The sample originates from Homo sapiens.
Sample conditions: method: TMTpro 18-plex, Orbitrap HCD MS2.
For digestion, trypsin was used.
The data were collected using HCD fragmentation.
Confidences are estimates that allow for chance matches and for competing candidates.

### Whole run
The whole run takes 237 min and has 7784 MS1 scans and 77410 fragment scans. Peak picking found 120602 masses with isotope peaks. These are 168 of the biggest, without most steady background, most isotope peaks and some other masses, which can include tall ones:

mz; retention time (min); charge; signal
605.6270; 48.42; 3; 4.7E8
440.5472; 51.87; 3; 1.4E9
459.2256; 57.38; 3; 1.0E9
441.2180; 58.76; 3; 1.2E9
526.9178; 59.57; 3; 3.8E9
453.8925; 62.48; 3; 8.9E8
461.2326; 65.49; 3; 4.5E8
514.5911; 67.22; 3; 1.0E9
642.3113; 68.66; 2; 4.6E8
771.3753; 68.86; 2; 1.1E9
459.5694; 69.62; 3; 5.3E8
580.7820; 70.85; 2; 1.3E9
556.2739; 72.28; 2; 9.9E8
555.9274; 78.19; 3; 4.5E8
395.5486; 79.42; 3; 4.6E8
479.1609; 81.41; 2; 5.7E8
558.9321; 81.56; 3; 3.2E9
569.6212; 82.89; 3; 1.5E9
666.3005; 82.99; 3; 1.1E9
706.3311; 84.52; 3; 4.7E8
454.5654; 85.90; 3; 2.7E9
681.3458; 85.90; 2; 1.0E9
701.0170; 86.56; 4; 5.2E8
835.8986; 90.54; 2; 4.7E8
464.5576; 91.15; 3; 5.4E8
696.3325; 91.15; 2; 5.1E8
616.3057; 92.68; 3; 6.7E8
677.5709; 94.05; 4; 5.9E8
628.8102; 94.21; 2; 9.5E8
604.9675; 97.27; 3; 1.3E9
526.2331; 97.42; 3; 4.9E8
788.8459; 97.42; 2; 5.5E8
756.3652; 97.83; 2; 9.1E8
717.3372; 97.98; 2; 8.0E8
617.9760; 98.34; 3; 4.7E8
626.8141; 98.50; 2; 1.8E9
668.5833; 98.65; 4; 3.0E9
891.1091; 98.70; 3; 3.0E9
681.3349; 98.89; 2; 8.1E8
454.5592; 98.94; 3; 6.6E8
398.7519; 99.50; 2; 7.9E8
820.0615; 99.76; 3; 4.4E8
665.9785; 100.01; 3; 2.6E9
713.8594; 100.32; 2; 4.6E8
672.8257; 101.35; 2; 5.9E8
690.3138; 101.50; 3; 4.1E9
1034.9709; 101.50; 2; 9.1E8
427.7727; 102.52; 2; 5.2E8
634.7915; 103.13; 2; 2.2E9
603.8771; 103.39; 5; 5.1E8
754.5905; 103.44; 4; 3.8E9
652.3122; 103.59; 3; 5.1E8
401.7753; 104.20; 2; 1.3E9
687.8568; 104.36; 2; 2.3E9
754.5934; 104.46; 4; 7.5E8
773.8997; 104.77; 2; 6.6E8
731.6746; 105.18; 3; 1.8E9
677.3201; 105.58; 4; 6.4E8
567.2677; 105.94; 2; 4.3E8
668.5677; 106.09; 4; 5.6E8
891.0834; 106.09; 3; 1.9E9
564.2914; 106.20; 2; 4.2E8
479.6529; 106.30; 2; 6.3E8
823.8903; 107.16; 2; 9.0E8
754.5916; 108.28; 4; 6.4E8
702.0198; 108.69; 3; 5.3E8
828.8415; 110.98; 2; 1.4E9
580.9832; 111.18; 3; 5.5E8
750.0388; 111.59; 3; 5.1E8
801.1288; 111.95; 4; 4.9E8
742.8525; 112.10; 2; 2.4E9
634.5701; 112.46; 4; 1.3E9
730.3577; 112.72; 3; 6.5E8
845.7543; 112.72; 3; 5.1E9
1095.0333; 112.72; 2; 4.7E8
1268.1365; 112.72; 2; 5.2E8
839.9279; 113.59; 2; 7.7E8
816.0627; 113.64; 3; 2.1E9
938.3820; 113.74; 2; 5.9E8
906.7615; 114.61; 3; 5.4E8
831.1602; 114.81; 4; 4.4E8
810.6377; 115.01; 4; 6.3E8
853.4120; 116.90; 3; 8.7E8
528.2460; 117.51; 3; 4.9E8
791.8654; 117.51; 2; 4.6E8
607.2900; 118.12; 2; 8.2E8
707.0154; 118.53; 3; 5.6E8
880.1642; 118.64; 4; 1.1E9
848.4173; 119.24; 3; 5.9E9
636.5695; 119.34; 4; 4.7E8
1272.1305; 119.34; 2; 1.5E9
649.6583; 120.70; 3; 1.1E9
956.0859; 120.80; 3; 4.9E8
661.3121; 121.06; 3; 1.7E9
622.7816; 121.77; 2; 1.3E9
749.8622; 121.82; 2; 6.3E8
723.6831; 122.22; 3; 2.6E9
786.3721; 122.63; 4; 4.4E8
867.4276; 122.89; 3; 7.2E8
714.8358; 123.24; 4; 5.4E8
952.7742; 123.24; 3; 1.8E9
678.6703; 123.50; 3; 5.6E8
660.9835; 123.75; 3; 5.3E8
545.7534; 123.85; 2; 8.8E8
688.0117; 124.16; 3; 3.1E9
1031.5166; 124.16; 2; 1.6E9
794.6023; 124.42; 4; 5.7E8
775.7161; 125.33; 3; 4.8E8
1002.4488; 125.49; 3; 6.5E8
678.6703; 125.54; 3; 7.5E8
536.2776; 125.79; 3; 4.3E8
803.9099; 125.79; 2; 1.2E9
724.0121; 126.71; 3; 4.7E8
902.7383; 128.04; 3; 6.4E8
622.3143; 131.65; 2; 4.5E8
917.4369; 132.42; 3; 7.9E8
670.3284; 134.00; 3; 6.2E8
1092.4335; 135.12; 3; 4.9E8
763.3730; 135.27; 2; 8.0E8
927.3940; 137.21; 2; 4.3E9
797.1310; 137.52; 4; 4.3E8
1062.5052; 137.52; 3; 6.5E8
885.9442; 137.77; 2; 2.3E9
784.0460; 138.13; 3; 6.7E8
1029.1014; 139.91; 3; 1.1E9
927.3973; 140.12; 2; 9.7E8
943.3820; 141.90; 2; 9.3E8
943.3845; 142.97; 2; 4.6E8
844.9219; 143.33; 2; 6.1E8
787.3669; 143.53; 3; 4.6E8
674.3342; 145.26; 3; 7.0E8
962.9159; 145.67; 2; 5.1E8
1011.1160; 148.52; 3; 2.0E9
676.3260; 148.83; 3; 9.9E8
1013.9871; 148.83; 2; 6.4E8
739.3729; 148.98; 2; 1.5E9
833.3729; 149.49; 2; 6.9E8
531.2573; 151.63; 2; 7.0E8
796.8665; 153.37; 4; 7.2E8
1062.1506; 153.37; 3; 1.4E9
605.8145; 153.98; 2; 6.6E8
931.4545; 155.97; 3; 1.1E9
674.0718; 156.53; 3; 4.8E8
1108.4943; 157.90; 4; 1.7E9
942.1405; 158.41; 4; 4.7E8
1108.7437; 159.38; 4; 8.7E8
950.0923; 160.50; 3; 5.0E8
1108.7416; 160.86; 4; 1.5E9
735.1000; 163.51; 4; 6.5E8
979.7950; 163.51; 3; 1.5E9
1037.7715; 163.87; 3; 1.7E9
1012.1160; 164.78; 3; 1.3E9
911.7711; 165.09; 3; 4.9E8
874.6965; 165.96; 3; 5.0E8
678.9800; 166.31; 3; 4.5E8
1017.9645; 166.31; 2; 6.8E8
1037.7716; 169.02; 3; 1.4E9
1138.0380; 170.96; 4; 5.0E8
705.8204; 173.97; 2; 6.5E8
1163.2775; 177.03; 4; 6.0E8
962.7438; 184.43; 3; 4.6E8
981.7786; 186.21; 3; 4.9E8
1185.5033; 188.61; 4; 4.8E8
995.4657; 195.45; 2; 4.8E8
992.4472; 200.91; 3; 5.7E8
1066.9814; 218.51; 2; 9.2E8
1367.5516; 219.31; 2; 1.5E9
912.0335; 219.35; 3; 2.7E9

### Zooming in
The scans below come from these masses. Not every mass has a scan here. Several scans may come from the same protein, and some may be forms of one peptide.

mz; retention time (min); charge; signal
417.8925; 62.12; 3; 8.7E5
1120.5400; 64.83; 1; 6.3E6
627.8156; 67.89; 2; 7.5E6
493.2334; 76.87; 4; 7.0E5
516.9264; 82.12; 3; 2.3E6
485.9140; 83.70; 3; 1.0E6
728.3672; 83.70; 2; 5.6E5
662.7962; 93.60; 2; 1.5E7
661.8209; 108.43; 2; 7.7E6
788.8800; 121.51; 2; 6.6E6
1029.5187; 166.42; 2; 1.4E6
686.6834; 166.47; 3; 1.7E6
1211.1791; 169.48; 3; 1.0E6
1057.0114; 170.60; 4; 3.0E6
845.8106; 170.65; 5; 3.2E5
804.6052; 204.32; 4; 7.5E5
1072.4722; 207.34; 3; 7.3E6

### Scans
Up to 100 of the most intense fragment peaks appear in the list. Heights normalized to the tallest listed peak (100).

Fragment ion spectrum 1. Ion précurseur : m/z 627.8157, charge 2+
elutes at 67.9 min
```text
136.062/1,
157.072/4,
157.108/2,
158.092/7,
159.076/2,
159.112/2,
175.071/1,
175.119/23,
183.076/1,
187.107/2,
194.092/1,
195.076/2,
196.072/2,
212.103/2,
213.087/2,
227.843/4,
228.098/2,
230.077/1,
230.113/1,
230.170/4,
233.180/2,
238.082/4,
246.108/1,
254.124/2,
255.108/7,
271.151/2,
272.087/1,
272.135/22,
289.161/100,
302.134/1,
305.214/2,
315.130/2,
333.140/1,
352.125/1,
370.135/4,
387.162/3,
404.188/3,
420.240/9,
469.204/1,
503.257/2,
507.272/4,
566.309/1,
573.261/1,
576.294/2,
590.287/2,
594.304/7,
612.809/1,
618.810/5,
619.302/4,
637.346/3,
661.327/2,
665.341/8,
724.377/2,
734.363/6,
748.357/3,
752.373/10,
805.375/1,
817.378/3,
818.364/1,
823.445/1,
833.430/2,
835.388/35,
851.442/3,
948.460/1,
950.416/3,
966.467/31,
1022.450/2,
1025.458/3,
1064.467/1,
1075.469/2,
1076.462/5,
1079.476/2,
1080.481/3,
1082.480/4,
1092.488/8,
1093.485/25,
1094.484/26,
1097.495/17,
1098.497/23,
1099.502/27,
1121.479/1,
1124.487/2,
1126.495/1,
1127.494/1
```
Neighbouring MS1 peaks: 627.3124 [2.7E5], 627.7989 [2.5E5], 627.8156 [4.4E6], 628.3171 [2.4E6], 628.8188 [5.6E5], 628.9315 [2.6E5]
Top hit: (tmtpro)-DSSASVDNR
Conf.: confident
Matched peaks:
157.108 → y1-H2O+
158.092 → y1-NH3+
159.076 → int. SA
159.112 → int. SV-CO
175.071 → int. SS
175.119 → y1+
187.107 → int. SV
228.098 → int. SSA-H2O
230.077 → int. DN
246.108 → int. SSA
271.151 → y2-H2O+
272.135 → y2-NH3+
289.161 → y2+
302.134 → int. SVD
305.214 → cleaved tag
333.140 → int. SSAS
387.162 → y3-NH3+
404.188 → y3+
420.240 → b1+
503.257 → y4+
507.272 → b2+
566.309 → a3+
573.261 → y5-NH3+
576.294 → b3-H2O+
590.287 → y5+
594.304 → b3+
618.810 → p-H2O++
619.302 → p-NH3++
637.346 → a4+
661.327 → y6+
665.341 → b4+
724.377 → a5+
734.363 → b5-H2O+
748.357 → y7+
752.373 → b5+
817.378 → y8-H2O+
818.364 → y8-NH3+
823.445 → a6+
833.430 → b6-H2O+
835.388 → y8+
851.442 → b6+
948.460 → b7-H2O+
966.467 → b7+

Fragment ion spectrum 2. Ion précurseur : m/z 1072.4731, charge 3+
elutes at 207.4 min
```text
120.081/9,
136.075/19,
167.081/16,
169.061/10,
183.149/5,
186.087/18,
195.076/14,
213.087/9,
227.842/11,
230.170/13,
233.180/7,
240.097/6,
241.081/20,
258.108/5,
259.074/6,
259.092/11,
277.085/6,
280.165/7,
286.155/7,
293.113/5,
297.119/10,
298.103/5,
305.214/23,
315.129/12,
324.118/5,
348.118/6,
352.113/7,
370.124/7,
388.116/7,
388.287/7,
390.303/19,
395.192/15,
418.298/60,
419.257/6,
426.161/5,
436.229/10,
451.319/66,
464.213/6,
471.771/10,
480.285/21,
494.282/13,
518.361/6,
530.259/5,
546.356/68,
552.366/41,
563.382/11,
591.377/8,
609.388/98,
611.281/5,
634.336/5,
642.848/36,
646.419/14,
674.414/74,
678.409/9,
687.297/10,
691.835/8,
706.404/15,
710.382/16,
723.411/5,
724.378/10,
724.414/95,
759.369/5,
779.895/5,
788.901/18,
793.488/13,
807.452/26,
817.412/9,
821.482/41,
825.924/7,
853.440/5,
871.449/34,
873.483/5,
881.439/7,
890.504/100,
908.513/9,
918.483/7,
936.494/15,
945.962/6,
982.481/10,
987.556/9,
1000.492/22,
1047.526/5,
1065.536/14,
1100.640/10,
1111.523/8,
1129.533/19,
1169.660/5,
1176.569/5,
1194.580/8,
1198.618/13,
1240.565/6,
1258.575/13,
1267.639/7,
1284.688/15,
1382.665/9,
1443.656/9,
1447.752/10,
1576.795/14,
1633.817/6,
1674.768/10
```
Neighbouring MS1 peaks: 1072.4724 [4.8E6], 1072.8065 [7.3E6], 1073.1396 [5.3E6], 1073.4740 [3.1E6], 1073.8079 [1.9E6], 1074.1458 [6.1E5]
Top hit: (tmtpro)-LQQFS(ph)PLS(ph)DYEGQEEEM(ox)N(deam)GTK(tmtpro)
Conf.: fairly confident
Matched peaks:
120.081 → immonium F
136.075 → immonium Y
186.087 → int. GQ
240.097 → int. QE-H2O
241.081 → int. EE-H2O
258.108 → int. QE
259.074 → int. EM(ox)-H2O
259.092 → int. EE
277.085 → int. EM(ox)
293.113 → int. YE
297.119 → int. EGQ-H2O
305.214 → cleaved tag
315.129 → int. EGQ
390.303 → a1+
418.298 → b1+
436.229 → y5++
451.319 → y1+
518.361 → a2+
546.356 → b2+
552.366 → y2+
591.377 → y3-H2O+
609.388 → y3+
646.419 → a3+
674.414 → b3+
706.404 → y4-H2O+
724.414 → y4+
793.488 → a4+
807.452 → y5-CH4SO+
821.482 → b4+
853.440 → y5-H2O+
871.449 → y5+
890.504 → b5-H3PO4+
936.494 → y6-CH4SO+
982.481 → y6-H2O+
987.556 → b6-H3PO4+
1000.492 → y6+
1065.536 → y7-CH4SO+
1100.640 → b7-H3PO4+
1111.523 → y7-H2O+
1129.533 → y7+
1194.580 → y8-CH4SO+
1198.618 → b7+
1240.565 → y8-H2O+
1258.575 → y8+
1267.639 → b8-H3PO4+
1382.665 → b9-H3PO4+
1443.656 → y10+
1674.768 → b11-H3PO4+

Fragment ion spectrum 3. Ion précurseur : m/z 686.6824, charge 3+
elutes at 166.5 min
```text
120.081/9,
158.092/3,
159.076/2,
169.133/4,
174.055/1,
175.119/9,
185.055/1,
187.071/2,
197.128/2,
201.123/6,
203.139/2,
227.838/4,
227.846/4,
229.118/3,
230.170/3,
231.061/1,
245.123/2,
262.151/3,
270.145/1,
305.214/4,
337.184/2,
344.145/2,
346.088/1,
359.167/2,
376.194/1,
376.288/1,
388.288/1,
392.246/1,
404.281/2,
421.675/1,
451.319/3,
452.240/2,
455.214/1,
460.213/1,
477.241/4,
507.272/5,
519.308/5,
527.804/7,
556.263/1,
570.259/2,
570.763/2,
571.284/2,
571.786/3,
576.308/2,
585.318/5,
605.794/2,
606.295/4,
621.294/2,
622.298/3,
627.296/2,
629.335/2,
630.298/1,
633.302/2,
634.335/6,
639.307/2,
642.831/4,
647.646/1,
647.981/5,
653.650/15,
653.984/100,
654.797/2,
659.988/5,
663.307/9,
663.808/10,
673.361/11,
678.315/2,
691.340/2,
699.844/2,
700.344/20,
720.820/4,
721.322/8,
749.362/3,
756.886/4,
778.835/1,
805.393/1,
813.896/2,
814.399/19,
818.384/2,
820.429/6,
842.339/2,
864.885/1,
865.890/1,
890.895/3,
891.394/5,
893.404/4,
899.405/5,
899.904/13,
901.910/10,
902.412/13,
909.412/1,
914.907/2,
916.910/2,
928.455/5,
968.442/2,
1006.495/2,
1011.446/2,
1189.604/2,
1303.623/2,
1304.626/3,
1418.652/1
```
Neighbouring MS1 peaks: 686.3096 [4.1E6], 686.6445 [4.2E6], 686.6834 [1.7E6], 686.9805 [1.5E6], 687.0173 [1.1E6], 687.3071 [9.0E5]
Top hit: (tmtpro)-SDN(deam)K(tmtpro)DDDIDIDAI
Conf.: confident
Matched peaks:
203.139 → y2+
305.214 → cleaved tag
392.246 → b1+
507.272 → b2+
527.804 → b4++
576.308 → b5-H2O++
585.318 → b5++
622.298 → b3+
642.831 → b6++
691.340 → b7-H2O++
700.344 → b7++
756.886 → b8++
805.393 → b9-H2O++
814.399 → b9++
928.455 → b11++

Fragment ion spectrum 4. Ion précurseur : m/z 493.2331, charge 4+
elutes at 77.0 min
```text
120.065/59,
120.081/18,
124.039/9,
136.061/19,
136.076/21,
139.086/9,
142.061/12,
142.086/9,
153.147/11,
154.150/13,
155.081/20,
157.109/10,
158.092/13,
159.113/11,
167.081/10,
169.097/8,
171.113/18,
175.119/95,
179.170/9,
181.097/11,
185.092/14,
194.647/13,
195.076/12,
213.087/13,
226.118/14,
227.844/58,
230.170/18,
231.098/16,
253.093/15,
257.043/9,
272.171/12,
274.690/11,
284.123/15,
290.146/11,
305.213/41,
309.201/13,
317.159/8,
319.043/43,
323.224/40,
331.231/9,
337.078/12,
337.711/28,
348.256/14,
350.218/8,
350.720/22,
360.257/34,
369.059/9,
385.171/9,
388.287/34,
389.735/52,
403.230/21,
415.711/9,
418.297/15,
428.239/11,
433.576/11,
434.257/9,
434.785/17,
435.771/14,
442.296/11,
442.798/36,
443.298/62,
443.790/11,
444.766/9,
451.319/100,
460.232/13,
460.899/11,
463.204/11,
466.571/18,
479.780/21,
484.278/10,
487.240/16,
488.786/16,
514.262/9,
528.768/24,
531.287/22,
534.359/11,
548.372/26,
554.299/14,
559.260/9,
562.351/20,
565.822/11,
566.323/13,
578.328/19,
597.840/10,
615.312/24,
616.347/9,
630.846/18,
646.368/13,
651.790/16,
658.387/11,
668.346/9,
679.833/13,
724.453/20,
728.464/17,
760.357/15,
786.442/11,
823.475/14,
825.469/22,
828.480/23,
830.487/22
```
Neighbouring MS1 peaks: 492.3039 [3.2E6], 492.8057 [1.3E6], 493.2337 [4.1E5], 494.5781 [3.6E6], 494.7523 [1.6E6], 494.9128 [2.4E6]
Top hit: (tmtpro)-LC(cam)HDNNEDHQLDR
Conf.: fairly confident
Matched peaks:
157.109 → y1-H2O+
158.092 → y1-NH3+
175.119 → y1+
290.146 → y2+
305.213 → cleaved tag
403.230 → y3+
415.711 → b4++
418.297 → b1+
514.262 → y4-NH3+
531.287 → y4+
578.328 → b2+
651.790 → b8++
668.346 → y5+

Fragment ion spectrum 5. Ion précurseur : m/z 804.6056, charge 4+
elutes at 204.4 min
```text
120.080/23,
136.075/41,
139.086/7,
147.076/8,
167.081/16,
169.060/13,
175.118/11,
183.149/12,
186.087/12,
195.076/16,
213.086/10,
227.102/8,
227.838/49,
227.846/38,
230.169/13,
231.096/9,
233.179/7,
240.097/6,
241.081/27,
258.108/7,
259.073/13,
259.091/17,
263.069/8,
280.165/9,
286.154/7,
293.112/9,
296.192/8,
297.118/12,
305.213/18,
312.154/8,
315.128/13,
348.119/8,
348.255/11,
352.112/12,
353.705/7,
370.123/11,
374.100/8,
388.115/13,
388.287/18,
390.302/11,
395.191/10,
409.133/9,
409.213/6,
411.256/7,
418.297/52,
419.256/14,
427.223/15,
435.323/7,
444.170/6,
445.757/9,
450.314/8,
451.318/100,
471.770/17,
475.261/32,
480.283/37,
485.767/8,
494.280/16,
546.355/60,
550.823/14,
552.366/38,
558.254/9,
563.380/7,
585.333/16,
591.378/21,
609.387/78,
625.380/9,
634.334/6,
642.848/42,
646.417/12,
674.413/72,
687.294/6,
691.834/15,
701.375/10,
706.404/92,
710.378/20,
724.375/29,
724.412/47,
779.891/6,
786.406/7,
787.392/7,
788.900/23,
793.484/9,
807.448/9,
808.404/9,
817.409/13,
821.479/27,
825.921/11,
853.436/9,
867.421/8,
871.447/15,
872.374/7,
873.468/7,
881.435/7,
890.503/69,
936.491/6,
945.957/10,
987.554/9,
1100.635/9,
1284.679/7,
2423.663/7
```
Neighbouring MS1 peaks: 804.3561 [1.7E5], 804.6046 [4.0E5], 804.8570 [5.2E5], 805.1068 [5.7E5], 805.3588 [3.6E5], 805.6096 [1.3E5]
Same neutral mass as scan 2, in a different charge state, but 3 min earlier. Recurring here: scan 2's b2+, b3+, b4+, y1+, y2+, y3+, y4+ and y5+.
Top hit: (tmtpro)-LQQFS(ph)PLS(ph)DYEGQEEEM(ox)N(deam)GTK(tmtpro)
Conf.: fairly confident
Matched peaks:
120.080 → immonium F
136.075 → immonium Y
186.087 → int. GQ
231.096 → int. EE-CO
240.097 → int. QE-H2O
241.081 → int. EE-H2O
258.108 → int. QE
259.091 → int. EE
263.069 → int. M(ox)N(deam)
293.112 → int. YE
296.192 → y3-H2O++
297.118 → int. EGQ-H2O
305.213 → cleaved tag
315.128 → int. EGQ
353.705 → y4-H2O++
390.302 → a1+
418.297 → b1+
427.223 → y5-H2O++
444.170 → int. EGQE
451.318 → y1+
546.355 → b2+
552.366 → y2+
591.378 → y3-H2O+
609.387 → y3+
646.417 → a3+
674.413 → b3+
706.404 → y4-H2O+
724.412 → y4+
793.484 → a4+
807.448 → y5-CH4SO+
821.479 → b4+
853.436 → y5-H2O+
871.447 → y5+
890.503 → b5-H3PO4+
936.491 → y6-CH4SO+
987.554 → b6-H3PO4+
1100.635 → b7-H3PO4+

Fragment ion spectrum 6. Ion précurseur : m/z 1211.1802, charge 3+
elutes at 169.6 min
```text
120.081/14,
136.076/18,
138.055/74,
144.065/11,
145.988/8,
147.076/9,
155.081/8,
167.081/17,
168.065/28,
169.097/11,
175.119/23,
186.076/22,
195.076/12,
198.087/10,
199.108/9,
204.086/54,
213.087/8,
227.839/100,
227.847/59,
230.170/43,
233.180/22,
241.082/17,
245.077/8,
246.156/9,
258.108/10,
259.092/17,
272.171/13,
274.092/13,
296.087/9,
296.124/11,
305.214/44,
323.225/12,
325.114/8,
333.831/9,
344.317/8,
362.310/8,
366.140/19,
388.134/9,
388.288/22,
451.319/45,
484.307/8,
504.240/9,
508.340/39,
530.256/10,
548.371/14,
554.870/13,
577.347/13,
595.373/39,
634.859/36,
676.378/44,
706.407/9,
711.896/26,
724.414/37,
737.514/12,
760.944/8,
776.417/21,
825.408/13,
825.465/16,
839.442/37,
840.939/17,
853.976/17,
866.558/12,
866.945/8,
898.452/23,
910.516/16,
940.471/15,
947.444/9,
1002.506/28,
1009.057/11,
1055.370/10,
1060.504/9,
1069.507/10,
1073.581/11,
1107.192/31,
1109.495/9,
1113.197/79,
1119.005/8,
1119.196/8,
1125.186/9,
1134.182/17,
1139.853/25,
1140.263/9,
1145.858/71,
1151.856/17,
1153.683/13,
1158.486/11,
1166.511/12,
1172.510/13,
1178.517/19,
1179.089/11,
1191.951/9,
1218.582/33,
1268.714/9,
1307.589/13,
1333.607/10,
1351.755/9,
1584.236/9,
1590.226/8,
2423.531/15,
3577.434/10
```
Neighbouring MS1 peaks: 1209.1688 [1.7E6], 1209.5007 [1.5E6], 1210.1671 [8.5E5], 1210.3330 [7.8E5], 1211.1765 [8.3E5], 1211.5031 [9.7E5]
Top hit: (tmtpro)-K(tmtpro)ETWDT(ph)AEEDS(ph)GT(ph)DSEYDESGK(tmtpro)
Conf.: confident
Matched peaks:
136.076 → immonium Y
305.214 → cleaved tag
451.319 → y1+
484.307 → b3++
508.340 → y2+
577.347 → b4++
595.373 → y3+
634.859 → b5++
676.378 → b6-H3PO4++
706.407 → y4-H2O+
711.896 → b7-H3PO4++
724.414 → y4+
737.514 → b1+
776.417 → b8-H3PO4++
825.408 → b8++
839.442 → y5+
840.939 → b9-H3PO4++
866.558 → b2+
898.452 → b10-H3PO4++
947.444 → b10++
1002.506 → y6+
1153.683 → b4+
1158.486 → b14-H3PO4++
1178.517 → p-H3PO4+++
1218.582 → y8+
1268.714 → b5+
1333.607 → y9+
1351.755 → b6-H3PO4+

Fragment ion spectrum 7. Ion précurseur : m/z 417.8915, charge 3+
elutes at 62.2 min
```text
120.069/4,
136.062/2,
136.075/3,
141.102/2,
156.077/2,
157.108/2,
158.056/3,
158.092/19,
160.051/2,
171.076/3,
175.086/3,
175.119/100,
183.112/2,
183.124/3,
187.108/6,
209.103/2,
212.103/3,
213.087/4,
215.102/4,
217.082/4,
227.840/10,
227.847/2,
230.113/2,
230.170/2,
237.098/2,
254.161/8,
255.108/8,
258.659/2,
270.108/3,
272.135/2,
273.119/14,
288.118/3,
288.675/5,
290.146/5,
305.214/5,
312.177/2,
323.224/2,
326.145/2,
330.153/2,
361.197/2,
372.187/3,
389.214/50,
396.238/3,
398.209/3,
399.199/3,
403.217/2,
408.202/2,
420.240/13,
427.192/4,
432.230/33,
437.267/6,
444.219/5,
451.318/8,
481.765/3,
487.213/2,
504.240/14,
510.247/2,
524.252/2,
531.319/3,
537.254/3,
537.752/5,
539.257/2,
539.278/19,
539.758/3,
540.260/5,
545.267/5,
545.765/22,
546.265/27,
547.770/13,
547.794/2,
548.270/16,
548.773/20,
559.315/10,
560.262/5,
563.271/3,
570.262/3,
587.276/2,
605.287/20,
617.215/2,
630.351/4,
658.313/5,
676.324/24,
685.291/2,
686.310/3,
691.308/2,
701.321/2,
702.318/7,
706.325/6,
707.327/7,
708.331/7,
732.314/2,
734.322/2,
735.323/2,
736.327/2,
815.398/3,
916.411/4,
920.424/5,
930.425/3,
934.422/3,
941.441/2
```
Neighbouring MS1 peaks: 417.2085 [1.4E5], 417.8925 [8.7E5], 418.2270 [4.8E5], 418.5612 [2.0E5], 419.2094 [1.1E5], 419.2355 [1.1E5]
Top hit: (tmtpro)-DRATDVDR
Conf.: confident
Matched peaks:
157.108 → y1-H2O+
158.092 → y1-NH3+
175.119 → y1+
187.108 → int. DV-CO
215.102 → int. DV
217.082 → int. TD
270.108 → int. ATD-H2O
272.135 → y2-H2O+
273.119 → y2-NH3+
288.118 → int. ATD
288.675 → b2++
290.146 → y2+
305.214 → cleaved tag
330.153 → y6-NH3++
372.187 → y3-NH3+
389.214 → y3+
408.202 → y7-NH3++
420.240 → b1+
432.230 → b5++
444.219 → int. RATD
481.765 → b6++
487.213 → y4-NH3+
504.240 → y4+
539.278 → b7++
559.315 → b2-NH3+
587.276 → y5-H2O+
605.287 → y5+
630.351 → b3-NH3+
658.313 → y6-H2O+
676.324 → y6+
815.398 → y7-NH3+

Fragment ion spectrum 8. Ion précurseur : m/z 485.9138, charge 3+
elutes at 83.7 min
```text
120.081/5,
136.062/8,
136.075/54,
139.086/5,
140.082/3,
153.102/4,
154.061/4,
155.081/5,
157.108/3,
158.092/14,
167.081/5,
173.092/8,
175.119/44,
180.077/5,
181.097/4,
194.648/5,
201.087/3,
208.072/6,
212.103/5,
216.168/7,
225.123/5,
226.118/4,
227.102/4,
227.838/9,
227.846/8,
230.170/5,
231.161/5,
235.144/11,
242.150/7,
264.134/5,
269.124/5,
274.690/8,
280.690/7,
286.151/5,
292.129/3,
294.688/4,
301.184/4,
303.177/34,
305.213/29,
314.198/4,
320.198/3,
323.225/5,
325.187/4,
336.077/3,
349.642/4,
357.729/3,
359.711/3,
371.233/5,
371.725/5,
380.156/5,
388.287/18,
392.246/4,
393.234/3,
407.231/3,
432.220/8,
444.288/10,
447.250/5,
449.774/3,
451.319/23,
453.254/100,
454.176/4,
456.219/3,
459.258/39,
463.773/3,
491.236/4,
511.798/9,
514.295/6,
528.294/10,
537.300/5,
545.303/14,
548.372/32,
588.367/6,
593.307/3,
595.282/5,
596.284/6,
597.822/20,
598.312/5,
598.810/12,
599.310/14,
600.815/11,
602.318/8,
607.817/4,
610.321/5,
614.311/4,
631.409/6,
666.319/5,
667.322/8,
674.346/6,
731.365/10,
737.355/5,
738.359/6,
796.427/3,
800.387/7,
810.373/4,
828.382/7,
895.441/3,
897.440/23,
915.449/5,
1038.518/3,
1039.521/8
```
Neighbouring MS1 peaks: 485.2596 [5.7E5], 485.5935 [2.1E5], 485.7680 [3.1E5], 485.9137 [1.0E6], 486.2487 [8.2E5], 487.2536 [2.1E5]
Top hit: (tmtpro)-RPS(ph)GELEQR
Conf.: confident
Matched peaks:
157.108 → y1-H2O+
158.092 → y1-NH3+
175.119 → y1+
231.161 → b1++
286.151 → y2-NH3+
303.177 → y2+
305.213 → cleaved tag
314.198 → b3-H3PO4++
407.231 → b5-H3PO4++
432.220 → y3+
453.254 → p-H3PO4+++
456.219 → b5++
463.773 → b6-H3PO4++
528.294 → b7-H3PO4++
545.303 → y4+
674.346 → y5+
731.365 → y6+
800.387 → y7-H3PO4+
897.440 → y8-H3PO4+

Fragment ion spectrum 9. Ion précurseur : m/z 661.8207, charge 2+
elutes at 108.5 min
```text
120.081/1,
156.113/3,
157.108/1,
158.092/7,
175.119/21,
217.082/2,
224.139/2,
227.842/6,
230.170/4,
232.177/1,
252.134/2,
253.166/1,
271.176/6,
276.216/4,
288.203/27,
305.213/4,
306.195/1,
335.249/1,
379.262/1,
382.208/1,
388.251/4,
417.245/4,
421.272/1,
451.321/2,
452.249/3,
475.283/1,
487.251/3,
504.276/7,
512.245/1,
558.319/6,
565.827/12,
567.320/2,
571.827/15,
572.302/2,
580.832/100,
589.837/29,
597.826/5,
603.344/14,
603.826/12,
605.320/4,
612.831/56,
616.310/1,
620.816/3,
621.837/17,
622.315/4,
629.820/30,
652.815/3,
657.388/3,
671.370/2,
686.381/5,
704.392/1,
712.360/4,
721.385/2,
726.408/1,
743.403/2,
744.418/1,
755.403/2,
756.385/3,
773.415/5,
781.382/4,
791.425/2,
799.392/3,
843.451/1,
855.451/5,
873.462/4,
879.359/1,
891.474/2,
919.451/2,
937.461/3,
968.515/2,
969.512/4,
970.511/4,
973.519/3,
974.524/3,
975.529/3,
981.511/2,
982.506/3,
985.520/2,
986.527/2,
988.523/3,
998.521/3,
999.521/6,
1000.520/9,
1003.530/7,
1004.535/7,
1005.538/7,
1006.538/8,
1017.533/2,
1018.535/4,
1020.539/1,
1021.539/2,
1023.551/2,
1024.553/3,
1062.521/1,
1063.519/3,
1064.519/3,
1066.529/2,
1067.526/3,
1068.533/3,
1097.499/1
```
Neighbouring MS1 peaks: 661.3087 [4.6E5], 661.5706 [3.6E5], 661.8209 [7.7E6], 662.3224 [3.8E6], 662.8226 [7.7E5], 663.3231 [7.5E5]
Top hit: (tmtpro)-M(ox)S(ph)TVSELR
Conf.: leaning
Not ruled out: (tmtpro)-M(ox)ST(ph)VSELR (doubtful)
Same sequence; the site is what is uncertain.
Matched peaks (top candidate):
157.108 → y1-H2O+
158.092 → y1-NH3+
175.119 → y1+
271.176 → y2-NH3+
288.203 → y2+
305.213 → cleaved tag
417.245 → y3+
452.249 → b1+
487.251 → y4-NH3+
504.276 → y4+
603.344 → y5+
612.831 → p-H3PO4++
622.315 → b3-H3PO4+
629.820 → p-CH4SO++
652.815 → p-H2O++
686.381 → y6-H2O+
704.392 → y6+
721.385 → b4-H3PO4+
773.415 → y7-H3PO4+
937.461 → b6-H3PO4+

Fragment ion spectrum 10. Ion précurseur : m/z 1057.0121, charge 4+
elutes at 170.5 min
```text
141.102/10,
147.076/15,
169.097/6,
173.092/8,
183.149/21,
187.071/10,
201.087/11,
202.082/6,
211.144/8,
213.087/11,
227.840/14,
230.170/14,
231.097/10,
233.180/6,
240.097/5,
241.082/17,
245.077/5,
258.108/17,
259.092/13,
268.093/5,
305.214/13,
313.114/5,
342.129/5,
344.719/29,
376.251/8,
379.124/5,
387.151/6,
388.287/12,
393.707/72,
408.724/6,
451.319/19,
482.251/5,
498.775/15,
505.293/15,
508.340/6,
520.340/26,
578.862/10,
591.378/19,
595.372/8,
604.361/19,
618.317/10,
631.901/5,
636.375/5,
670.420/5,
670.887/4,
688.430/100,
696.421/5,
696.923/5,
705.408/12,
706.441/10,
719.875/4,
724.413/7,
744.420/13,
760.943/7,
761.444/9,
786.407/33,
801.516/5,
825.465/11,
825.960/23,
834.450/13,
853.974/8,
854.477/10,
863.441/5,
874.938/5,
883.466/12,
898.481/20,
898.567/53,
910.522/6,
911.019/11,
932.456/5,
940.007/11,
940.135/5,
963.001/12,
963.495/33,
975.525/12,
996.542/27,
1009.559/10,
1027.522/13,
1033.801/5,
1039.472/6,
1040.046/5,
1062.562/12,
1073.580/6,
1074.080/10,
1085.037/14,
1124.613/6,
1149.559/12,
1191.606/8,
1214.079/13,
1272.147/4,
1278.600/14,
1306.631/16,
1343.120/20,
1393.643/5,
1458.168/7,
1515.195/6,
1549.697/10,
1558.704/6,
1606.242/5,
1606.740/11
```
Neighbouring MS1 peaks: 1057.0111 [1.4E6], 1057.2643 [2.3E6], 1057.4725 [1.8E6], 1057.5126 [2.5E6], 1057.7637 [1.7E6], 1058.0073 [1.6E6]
Top hit: (tmtpro)-AEVTEEVEDGK(tmtpro)EEDEEEETENSLPIPAS(ph)K(tmtpro)
Conf.: confident
Matched peaks:
141.102 → int. PA-CO
169.097 → int. PA
183.149 → int. LP-CO
202.082 → int. NS
211.144 → int. LP
213.087 → int. TE-H2O
231.097 → int. TE
241.082 → int. EE-H2O
245.077 → int. ED
259.092 → int. EE
305.214 → cleaved tag
344.719 → y4-H3PO4++
376.251 → b1+
393.707 → y4++
451.319 → y1+
498.775 → y6++
505.293 → b2+
520.340 → y2-H3PO4+
591.378 → y3-H3PO4+
604.361 → b3+
618.317 → y2+
688.430 → y4-H3PO4+
705.408 → b4+
786.407 → y4+
801.516 → y5-H3PO4+
834.450 → b5+
898.481 → b11++
898.567 → y6-H3PO4+
963.001 → b12++
963.495 → b6+
996.542 → y6+
1027.522 → b13++
1062.562 → b7+
1085.037 → b14++
1149.559 → b15++
1191.606 → b8+
1214.079 → b16++
1278.600 → b17++
1306.631 → b9+
1343.120 → b18++
1393.643 → b19++
1458.168 → b20++
1515.195 → b21++
1549.697 → b22-H2O++
1558.704 → b22++
1606.242 → b23-H2O++
1606.740 → b23-NH3++

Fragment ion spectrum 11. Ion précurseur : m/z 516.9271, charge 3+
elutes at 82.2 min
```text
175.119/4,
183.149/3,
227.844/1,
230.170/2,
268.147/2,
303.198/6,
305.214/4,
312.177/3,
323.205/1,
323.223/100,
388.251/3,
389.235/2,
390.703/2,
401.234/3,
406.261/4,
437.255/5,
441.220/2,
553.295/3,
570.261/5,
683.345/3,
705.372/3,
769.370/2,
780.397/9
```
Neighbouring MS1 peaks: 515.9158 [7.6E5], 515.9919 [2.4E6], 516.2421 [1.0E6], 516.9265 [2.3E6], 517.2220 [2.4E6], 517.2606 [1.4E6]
Top hit: (tmtpro)-TM(ox)TDPIEEHR
Conf.: confident
Matched peaks:
175.119 → y1+
305.214 → cleaved tag
312.177 → y2+
390.703 → y6++
406.261 → b1+
441.220 → y3+
553.295 → b2+
570.261 → y4+
683.345 → y5+
705.372 → b4-CH4SO+
769.370 → b4+
780.397 → y6+

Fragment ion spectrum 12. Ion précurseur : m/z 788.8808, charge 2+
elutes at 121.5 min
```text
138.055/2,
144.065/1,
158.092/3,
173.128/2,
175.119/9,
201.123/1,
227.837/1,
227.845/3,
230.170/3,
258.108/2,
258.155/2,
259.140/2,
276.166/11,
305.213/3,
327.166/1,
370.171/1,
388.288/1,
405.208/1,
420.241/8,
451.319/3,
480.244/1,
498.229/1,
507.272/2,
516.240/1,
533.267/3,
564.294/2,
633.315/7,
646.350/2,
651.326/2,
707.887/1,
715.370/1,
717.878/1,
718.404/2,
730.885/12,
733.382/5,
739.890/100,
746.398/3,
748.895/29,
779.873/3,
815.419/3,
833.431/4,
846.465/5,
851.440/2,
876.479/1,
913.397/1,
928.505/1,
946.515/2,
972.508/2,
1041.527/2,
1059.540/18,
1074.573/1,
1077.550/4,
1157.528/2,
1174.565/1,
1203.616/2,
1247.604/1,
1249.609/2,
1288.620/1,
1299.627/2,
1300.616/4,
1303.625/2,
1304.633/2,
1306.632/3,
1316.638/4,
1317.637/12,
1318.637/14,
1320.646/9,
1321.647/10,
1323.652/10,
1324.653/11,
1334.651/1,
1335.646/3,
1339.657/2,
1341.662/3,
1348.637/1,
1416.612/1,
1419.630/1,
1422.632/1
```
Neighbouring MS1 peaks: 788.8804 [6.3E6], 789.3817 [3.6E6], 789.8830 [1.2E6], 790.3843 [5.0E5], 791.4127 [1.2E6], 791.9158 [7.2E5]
Top hit: (tmtpro)-DSGS(ph)ISLQETR
Conf.: confident
Matched peaks:
158.092 → y1-NH3+
173.128 → int. IS-CO
175.119 → y1+
201.123 → int. IS
258.108 → int. QE
258.155 → y2-H2O+
259.140 → y2-NH3+
276.166 → y2+
305.213 → cleaved tag
405.208 → y3+
420.241 → b1+
498.229 → y8-H2O++
507.272 → b2+
516.240 → y4-NH3+
533.267 → y4+
564.294 → b3+
633.315 → b4-H3PO4+
646.350 → y5+
715.370 → y6-H2O+
733.382 → y6+
739.890 → p-H3PO4++
746.398 → b5-H3PO4+
779.873 → p-H2O++
833.431 → b6-H3PO4+
846.465 → y7+
913.397 → b6-H2O+
946.515 → b7-H3PO4+
972.508 → y9-H3PO4+
1059.540 → y10-H3PO4+
1074.573 → b8-H3PO4+
1203.616 → b9-H3PO4+

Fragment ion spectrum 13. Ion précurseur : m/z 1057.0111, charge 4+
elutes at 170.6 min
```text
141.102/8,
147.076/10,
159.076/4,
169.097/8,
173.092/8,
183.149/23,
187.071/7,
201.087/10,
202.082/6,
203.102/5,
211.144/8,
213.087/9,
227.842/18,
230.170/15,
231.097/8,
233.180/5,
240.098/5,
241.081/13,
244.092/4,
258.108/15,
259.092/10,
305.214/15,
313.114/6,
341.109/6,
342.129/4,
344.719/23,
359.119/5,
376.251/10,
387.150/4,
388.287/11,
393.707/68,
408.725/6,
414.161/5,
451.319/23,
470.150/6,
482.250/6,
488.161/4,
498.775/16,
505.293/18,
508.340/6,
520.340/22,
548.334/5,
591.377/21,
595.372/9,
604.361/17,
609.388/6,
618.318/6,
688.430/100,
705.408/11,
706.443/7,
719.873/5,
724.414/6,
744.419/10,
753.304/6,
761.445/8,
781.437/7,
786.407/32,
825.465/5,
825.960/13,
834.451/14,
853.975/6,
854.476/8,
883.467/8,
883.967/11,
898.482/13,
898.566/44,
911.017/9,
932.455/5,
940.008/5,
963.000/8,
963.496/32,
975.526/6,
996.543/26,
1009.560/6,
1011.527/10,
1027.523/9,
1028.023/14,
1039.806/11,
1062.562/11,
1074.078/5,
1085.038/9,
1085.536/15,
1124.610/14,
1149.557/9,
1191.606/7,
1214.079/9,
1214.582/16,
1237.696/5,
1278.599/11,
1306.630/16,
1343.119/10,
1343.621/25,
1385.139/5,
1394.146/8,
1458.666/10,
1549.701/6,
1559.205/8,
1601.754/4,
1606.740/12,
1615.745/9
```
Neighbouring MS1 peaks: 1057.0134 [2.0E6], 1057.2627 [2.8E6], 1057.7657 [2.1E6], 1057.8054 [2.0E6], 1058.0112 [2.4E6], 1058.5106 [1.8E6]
The same precursor as scan 10 and at about the same time. Recurring here: that scan's b17++, b18++, y1+, y2+, y4+, y4++, y6+ and y6++.
Top hit: (tmtpro)-AEVTEEVEDGK(tmtpro)EEDEEEETENSLPIPAS(ph)K(tmtpro)
Conf.: confident
Matched peaks:
141.102 → int. PA-CO
169.097 → int. PA
183.149 → int. LP-CO
202.082 → int. NS
203.102 → int. TE-CO
211.144 → int. LP
213.087 → int. TE-H2O
231.097 → int. TE
241.081 → int. EE-H2O
244.092 → int. EN
259.092 → int. EE
305.214 → cleaved tag
344.719 → y4-H3PO4++
376.251 → b1+
393.707 → y4++
451.319 → y1+
498.775 → y6++
505.293 → b2+
520.340 → y2-H3PO4+
591.377 → y3-H3PO4+
604.361 → b3+
618.318 → y2+
688.430 → y4-H3PO4+
705.408 → b4+
786.407 → y4+
834.451 → b5+
898.482 → b11++
898.566 → y6-H3PO4+
963.000 → b12++
963.496 → b6+
996.543 → y6+
1027.523 → b13++
1028.023 → b13++ iso1
1062.562 → b7+
1085.038 → b14++
1085.536 → b14++ iso1
1149.557 → b15++
1191.606 → b8+
1214.079 → b16++
1214.582 → b16++ iso1
1278.599 → b17++
1306.630 → b9+
1343.119 → b18++
1343.621 → b18++ iso1
1385.139 → b19-NH3++
1549.701 → b22-H2O++
1606.740 → b23-NH3++

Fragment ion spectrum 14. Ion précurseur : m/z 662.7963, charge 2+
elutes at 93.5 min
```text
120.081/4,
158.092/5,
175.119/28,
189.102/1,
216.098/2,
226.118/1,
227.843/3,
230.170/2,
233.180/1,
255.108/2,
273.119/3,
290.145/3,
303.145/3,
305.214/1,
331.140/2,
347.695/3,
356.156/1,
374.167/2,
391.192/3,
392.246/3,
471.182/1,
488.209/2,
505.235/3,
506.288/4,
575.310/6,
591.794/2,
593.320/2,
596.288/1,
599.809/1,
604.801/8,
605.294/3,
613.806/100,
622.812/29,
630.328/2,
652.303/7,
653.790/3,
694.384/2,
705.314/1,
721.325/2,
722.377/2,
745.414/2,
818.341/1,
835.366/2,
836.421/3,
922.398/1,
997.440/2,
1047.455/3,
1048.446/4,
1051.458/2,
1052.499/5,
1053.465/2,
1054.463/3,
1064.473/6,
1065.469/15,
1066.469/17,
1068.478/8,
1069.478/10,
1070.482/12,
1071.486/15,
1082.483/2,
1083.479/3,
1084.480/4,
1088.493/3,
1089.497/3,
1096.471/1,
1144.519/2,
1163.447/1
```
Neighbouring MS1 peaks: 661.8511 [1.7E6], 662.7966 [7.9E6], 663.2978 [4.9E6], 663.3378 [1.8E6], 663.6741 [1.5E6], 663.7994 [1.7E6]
Top hit: (tmtpro)-SNS(ph)FNTDR
Conf.: confident
Matched peaks:
120.081 → immonium F
158.092 → y1-NH3+
175.119 → y1+
216.098 → int. NT
273.119 → y2-NH3+
290.145 → y2+
305.214 → cleaved tag
374.167 → y3-NH3+
391.192 → y3+
392.246 → b1+
488.209 → y4-NH3+
505.235 → y4+
506.288 → b2+
575.310 → b3-H3PO4+
613.806 → p-H3PO4++
652.303 → y5+
653.790 → p-H2O++
721.325 → y6-H3PO4+
722.377 → b4-H3PO4+
835.366 → y7-H3PO4+
836.421 → b5-H3PO4+
1052.499 → b7-H3PO4+

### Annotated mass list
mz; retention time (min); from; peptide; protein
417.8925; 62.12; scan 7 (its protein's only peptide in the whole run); (tmtpro)-DRATDVDR; EPHA1 (rests on one peptide)
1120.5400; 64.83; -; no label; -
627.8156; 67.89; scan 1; (tmtpro)-DSSASVDNR; USP47
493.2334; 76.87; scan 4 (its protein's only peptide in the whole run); (tmtpro)-LC(cam)HDNNEDHQLDR; RCHY1 (rests on one peptide)
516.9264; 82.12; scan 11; (tmtpro)-TM(ox)TDPIEEHR; KIF2C
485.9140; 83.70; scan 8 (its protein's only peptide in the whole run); (tmtpro)-RPS(ph)GELEQR; ODAD4 (rests on one peptide)
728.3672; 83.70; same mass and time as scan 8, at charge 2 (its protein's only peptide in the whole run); (tmtpro)-RPS(ph)GELEQR; ODAD4 (rests on one peptide)
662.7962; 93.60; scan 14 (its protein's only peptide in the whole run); (tmtpro)-SNS(ph)FNTDR; TASOR (rests on one peptide)
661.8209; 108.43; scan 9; (tmtpro)-M(ox)S(ph)TVSELR (site uncertain); KIF2C
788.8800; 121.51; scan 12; (tmtpro)-DSGS(ph)ISLQETR; SLK
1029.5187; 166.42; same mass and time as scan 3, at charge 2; (tmtpro)-SDN(deam)K(tmtpro)DDDIDIDAI; EIF5
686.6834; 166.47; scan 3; (tmtpro)-SDN(deam)K(tmtpro)DDDIDIDAI; EIF5
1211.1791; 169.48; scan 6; (tmtpro)-K(tmtpro)ETWDT(ph)AEEDS(ph)GT(ph)DSEYDESGK(tmtpro); USP47
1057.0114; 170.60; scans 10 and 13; (tmtpro)-AEVTEEVEDGK(tmtpro)EEDEEEETENSLPIPAS(ph)K(tmtpro); SLK
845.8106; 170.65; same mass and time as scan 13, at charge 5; (tmtpro)-AEVTEEVEDGK(tmtpro)EEDEEEETENSLPIPAS(ph)K(tmtpro); SLK
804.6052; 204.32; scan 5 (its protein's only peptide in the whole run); (tmtpro)-LQQFS(ph)PLS(ph)DYEGQEEEM(ox)N(deam)GTK(tmtpro); TASOR (rests on one peptide)
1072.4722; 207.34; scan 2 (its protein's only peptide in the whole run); (tmtpro)-LQQFS(ph)PLS(ph)DYEGQEEEM(ox)N(deam)GTK(tmtpro); TASOR (rests on one peptide)

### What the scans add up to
- Scans 1 and 6: 2 peptides of Ubiquitin carboxyl-terminal hydrolase 47 (USP47, Q96K76). These scans cover residues 916-924 and 1003-1024 of its 1375 residues.
- Scans 2, 5 and 14: 2 peptides of Protein TASOR (TASOR, Q9UK61). These scans cover residues 342-349 and 629-649 of its 1670 residues.
- Scans 9 and 11: 2 peptides of Kinesin-like protein KIF2C (KIF2C, Q99661). These scans cover residues 114-121 and 249-258 of its 725 residues.
- Scans 10, 12 and 13: 2 peptides of STE20-like serine/threonine-protein kinase (SLK, Q9H2G2). These scans cover residues 309-337 and 776-786 of its 1235 residues.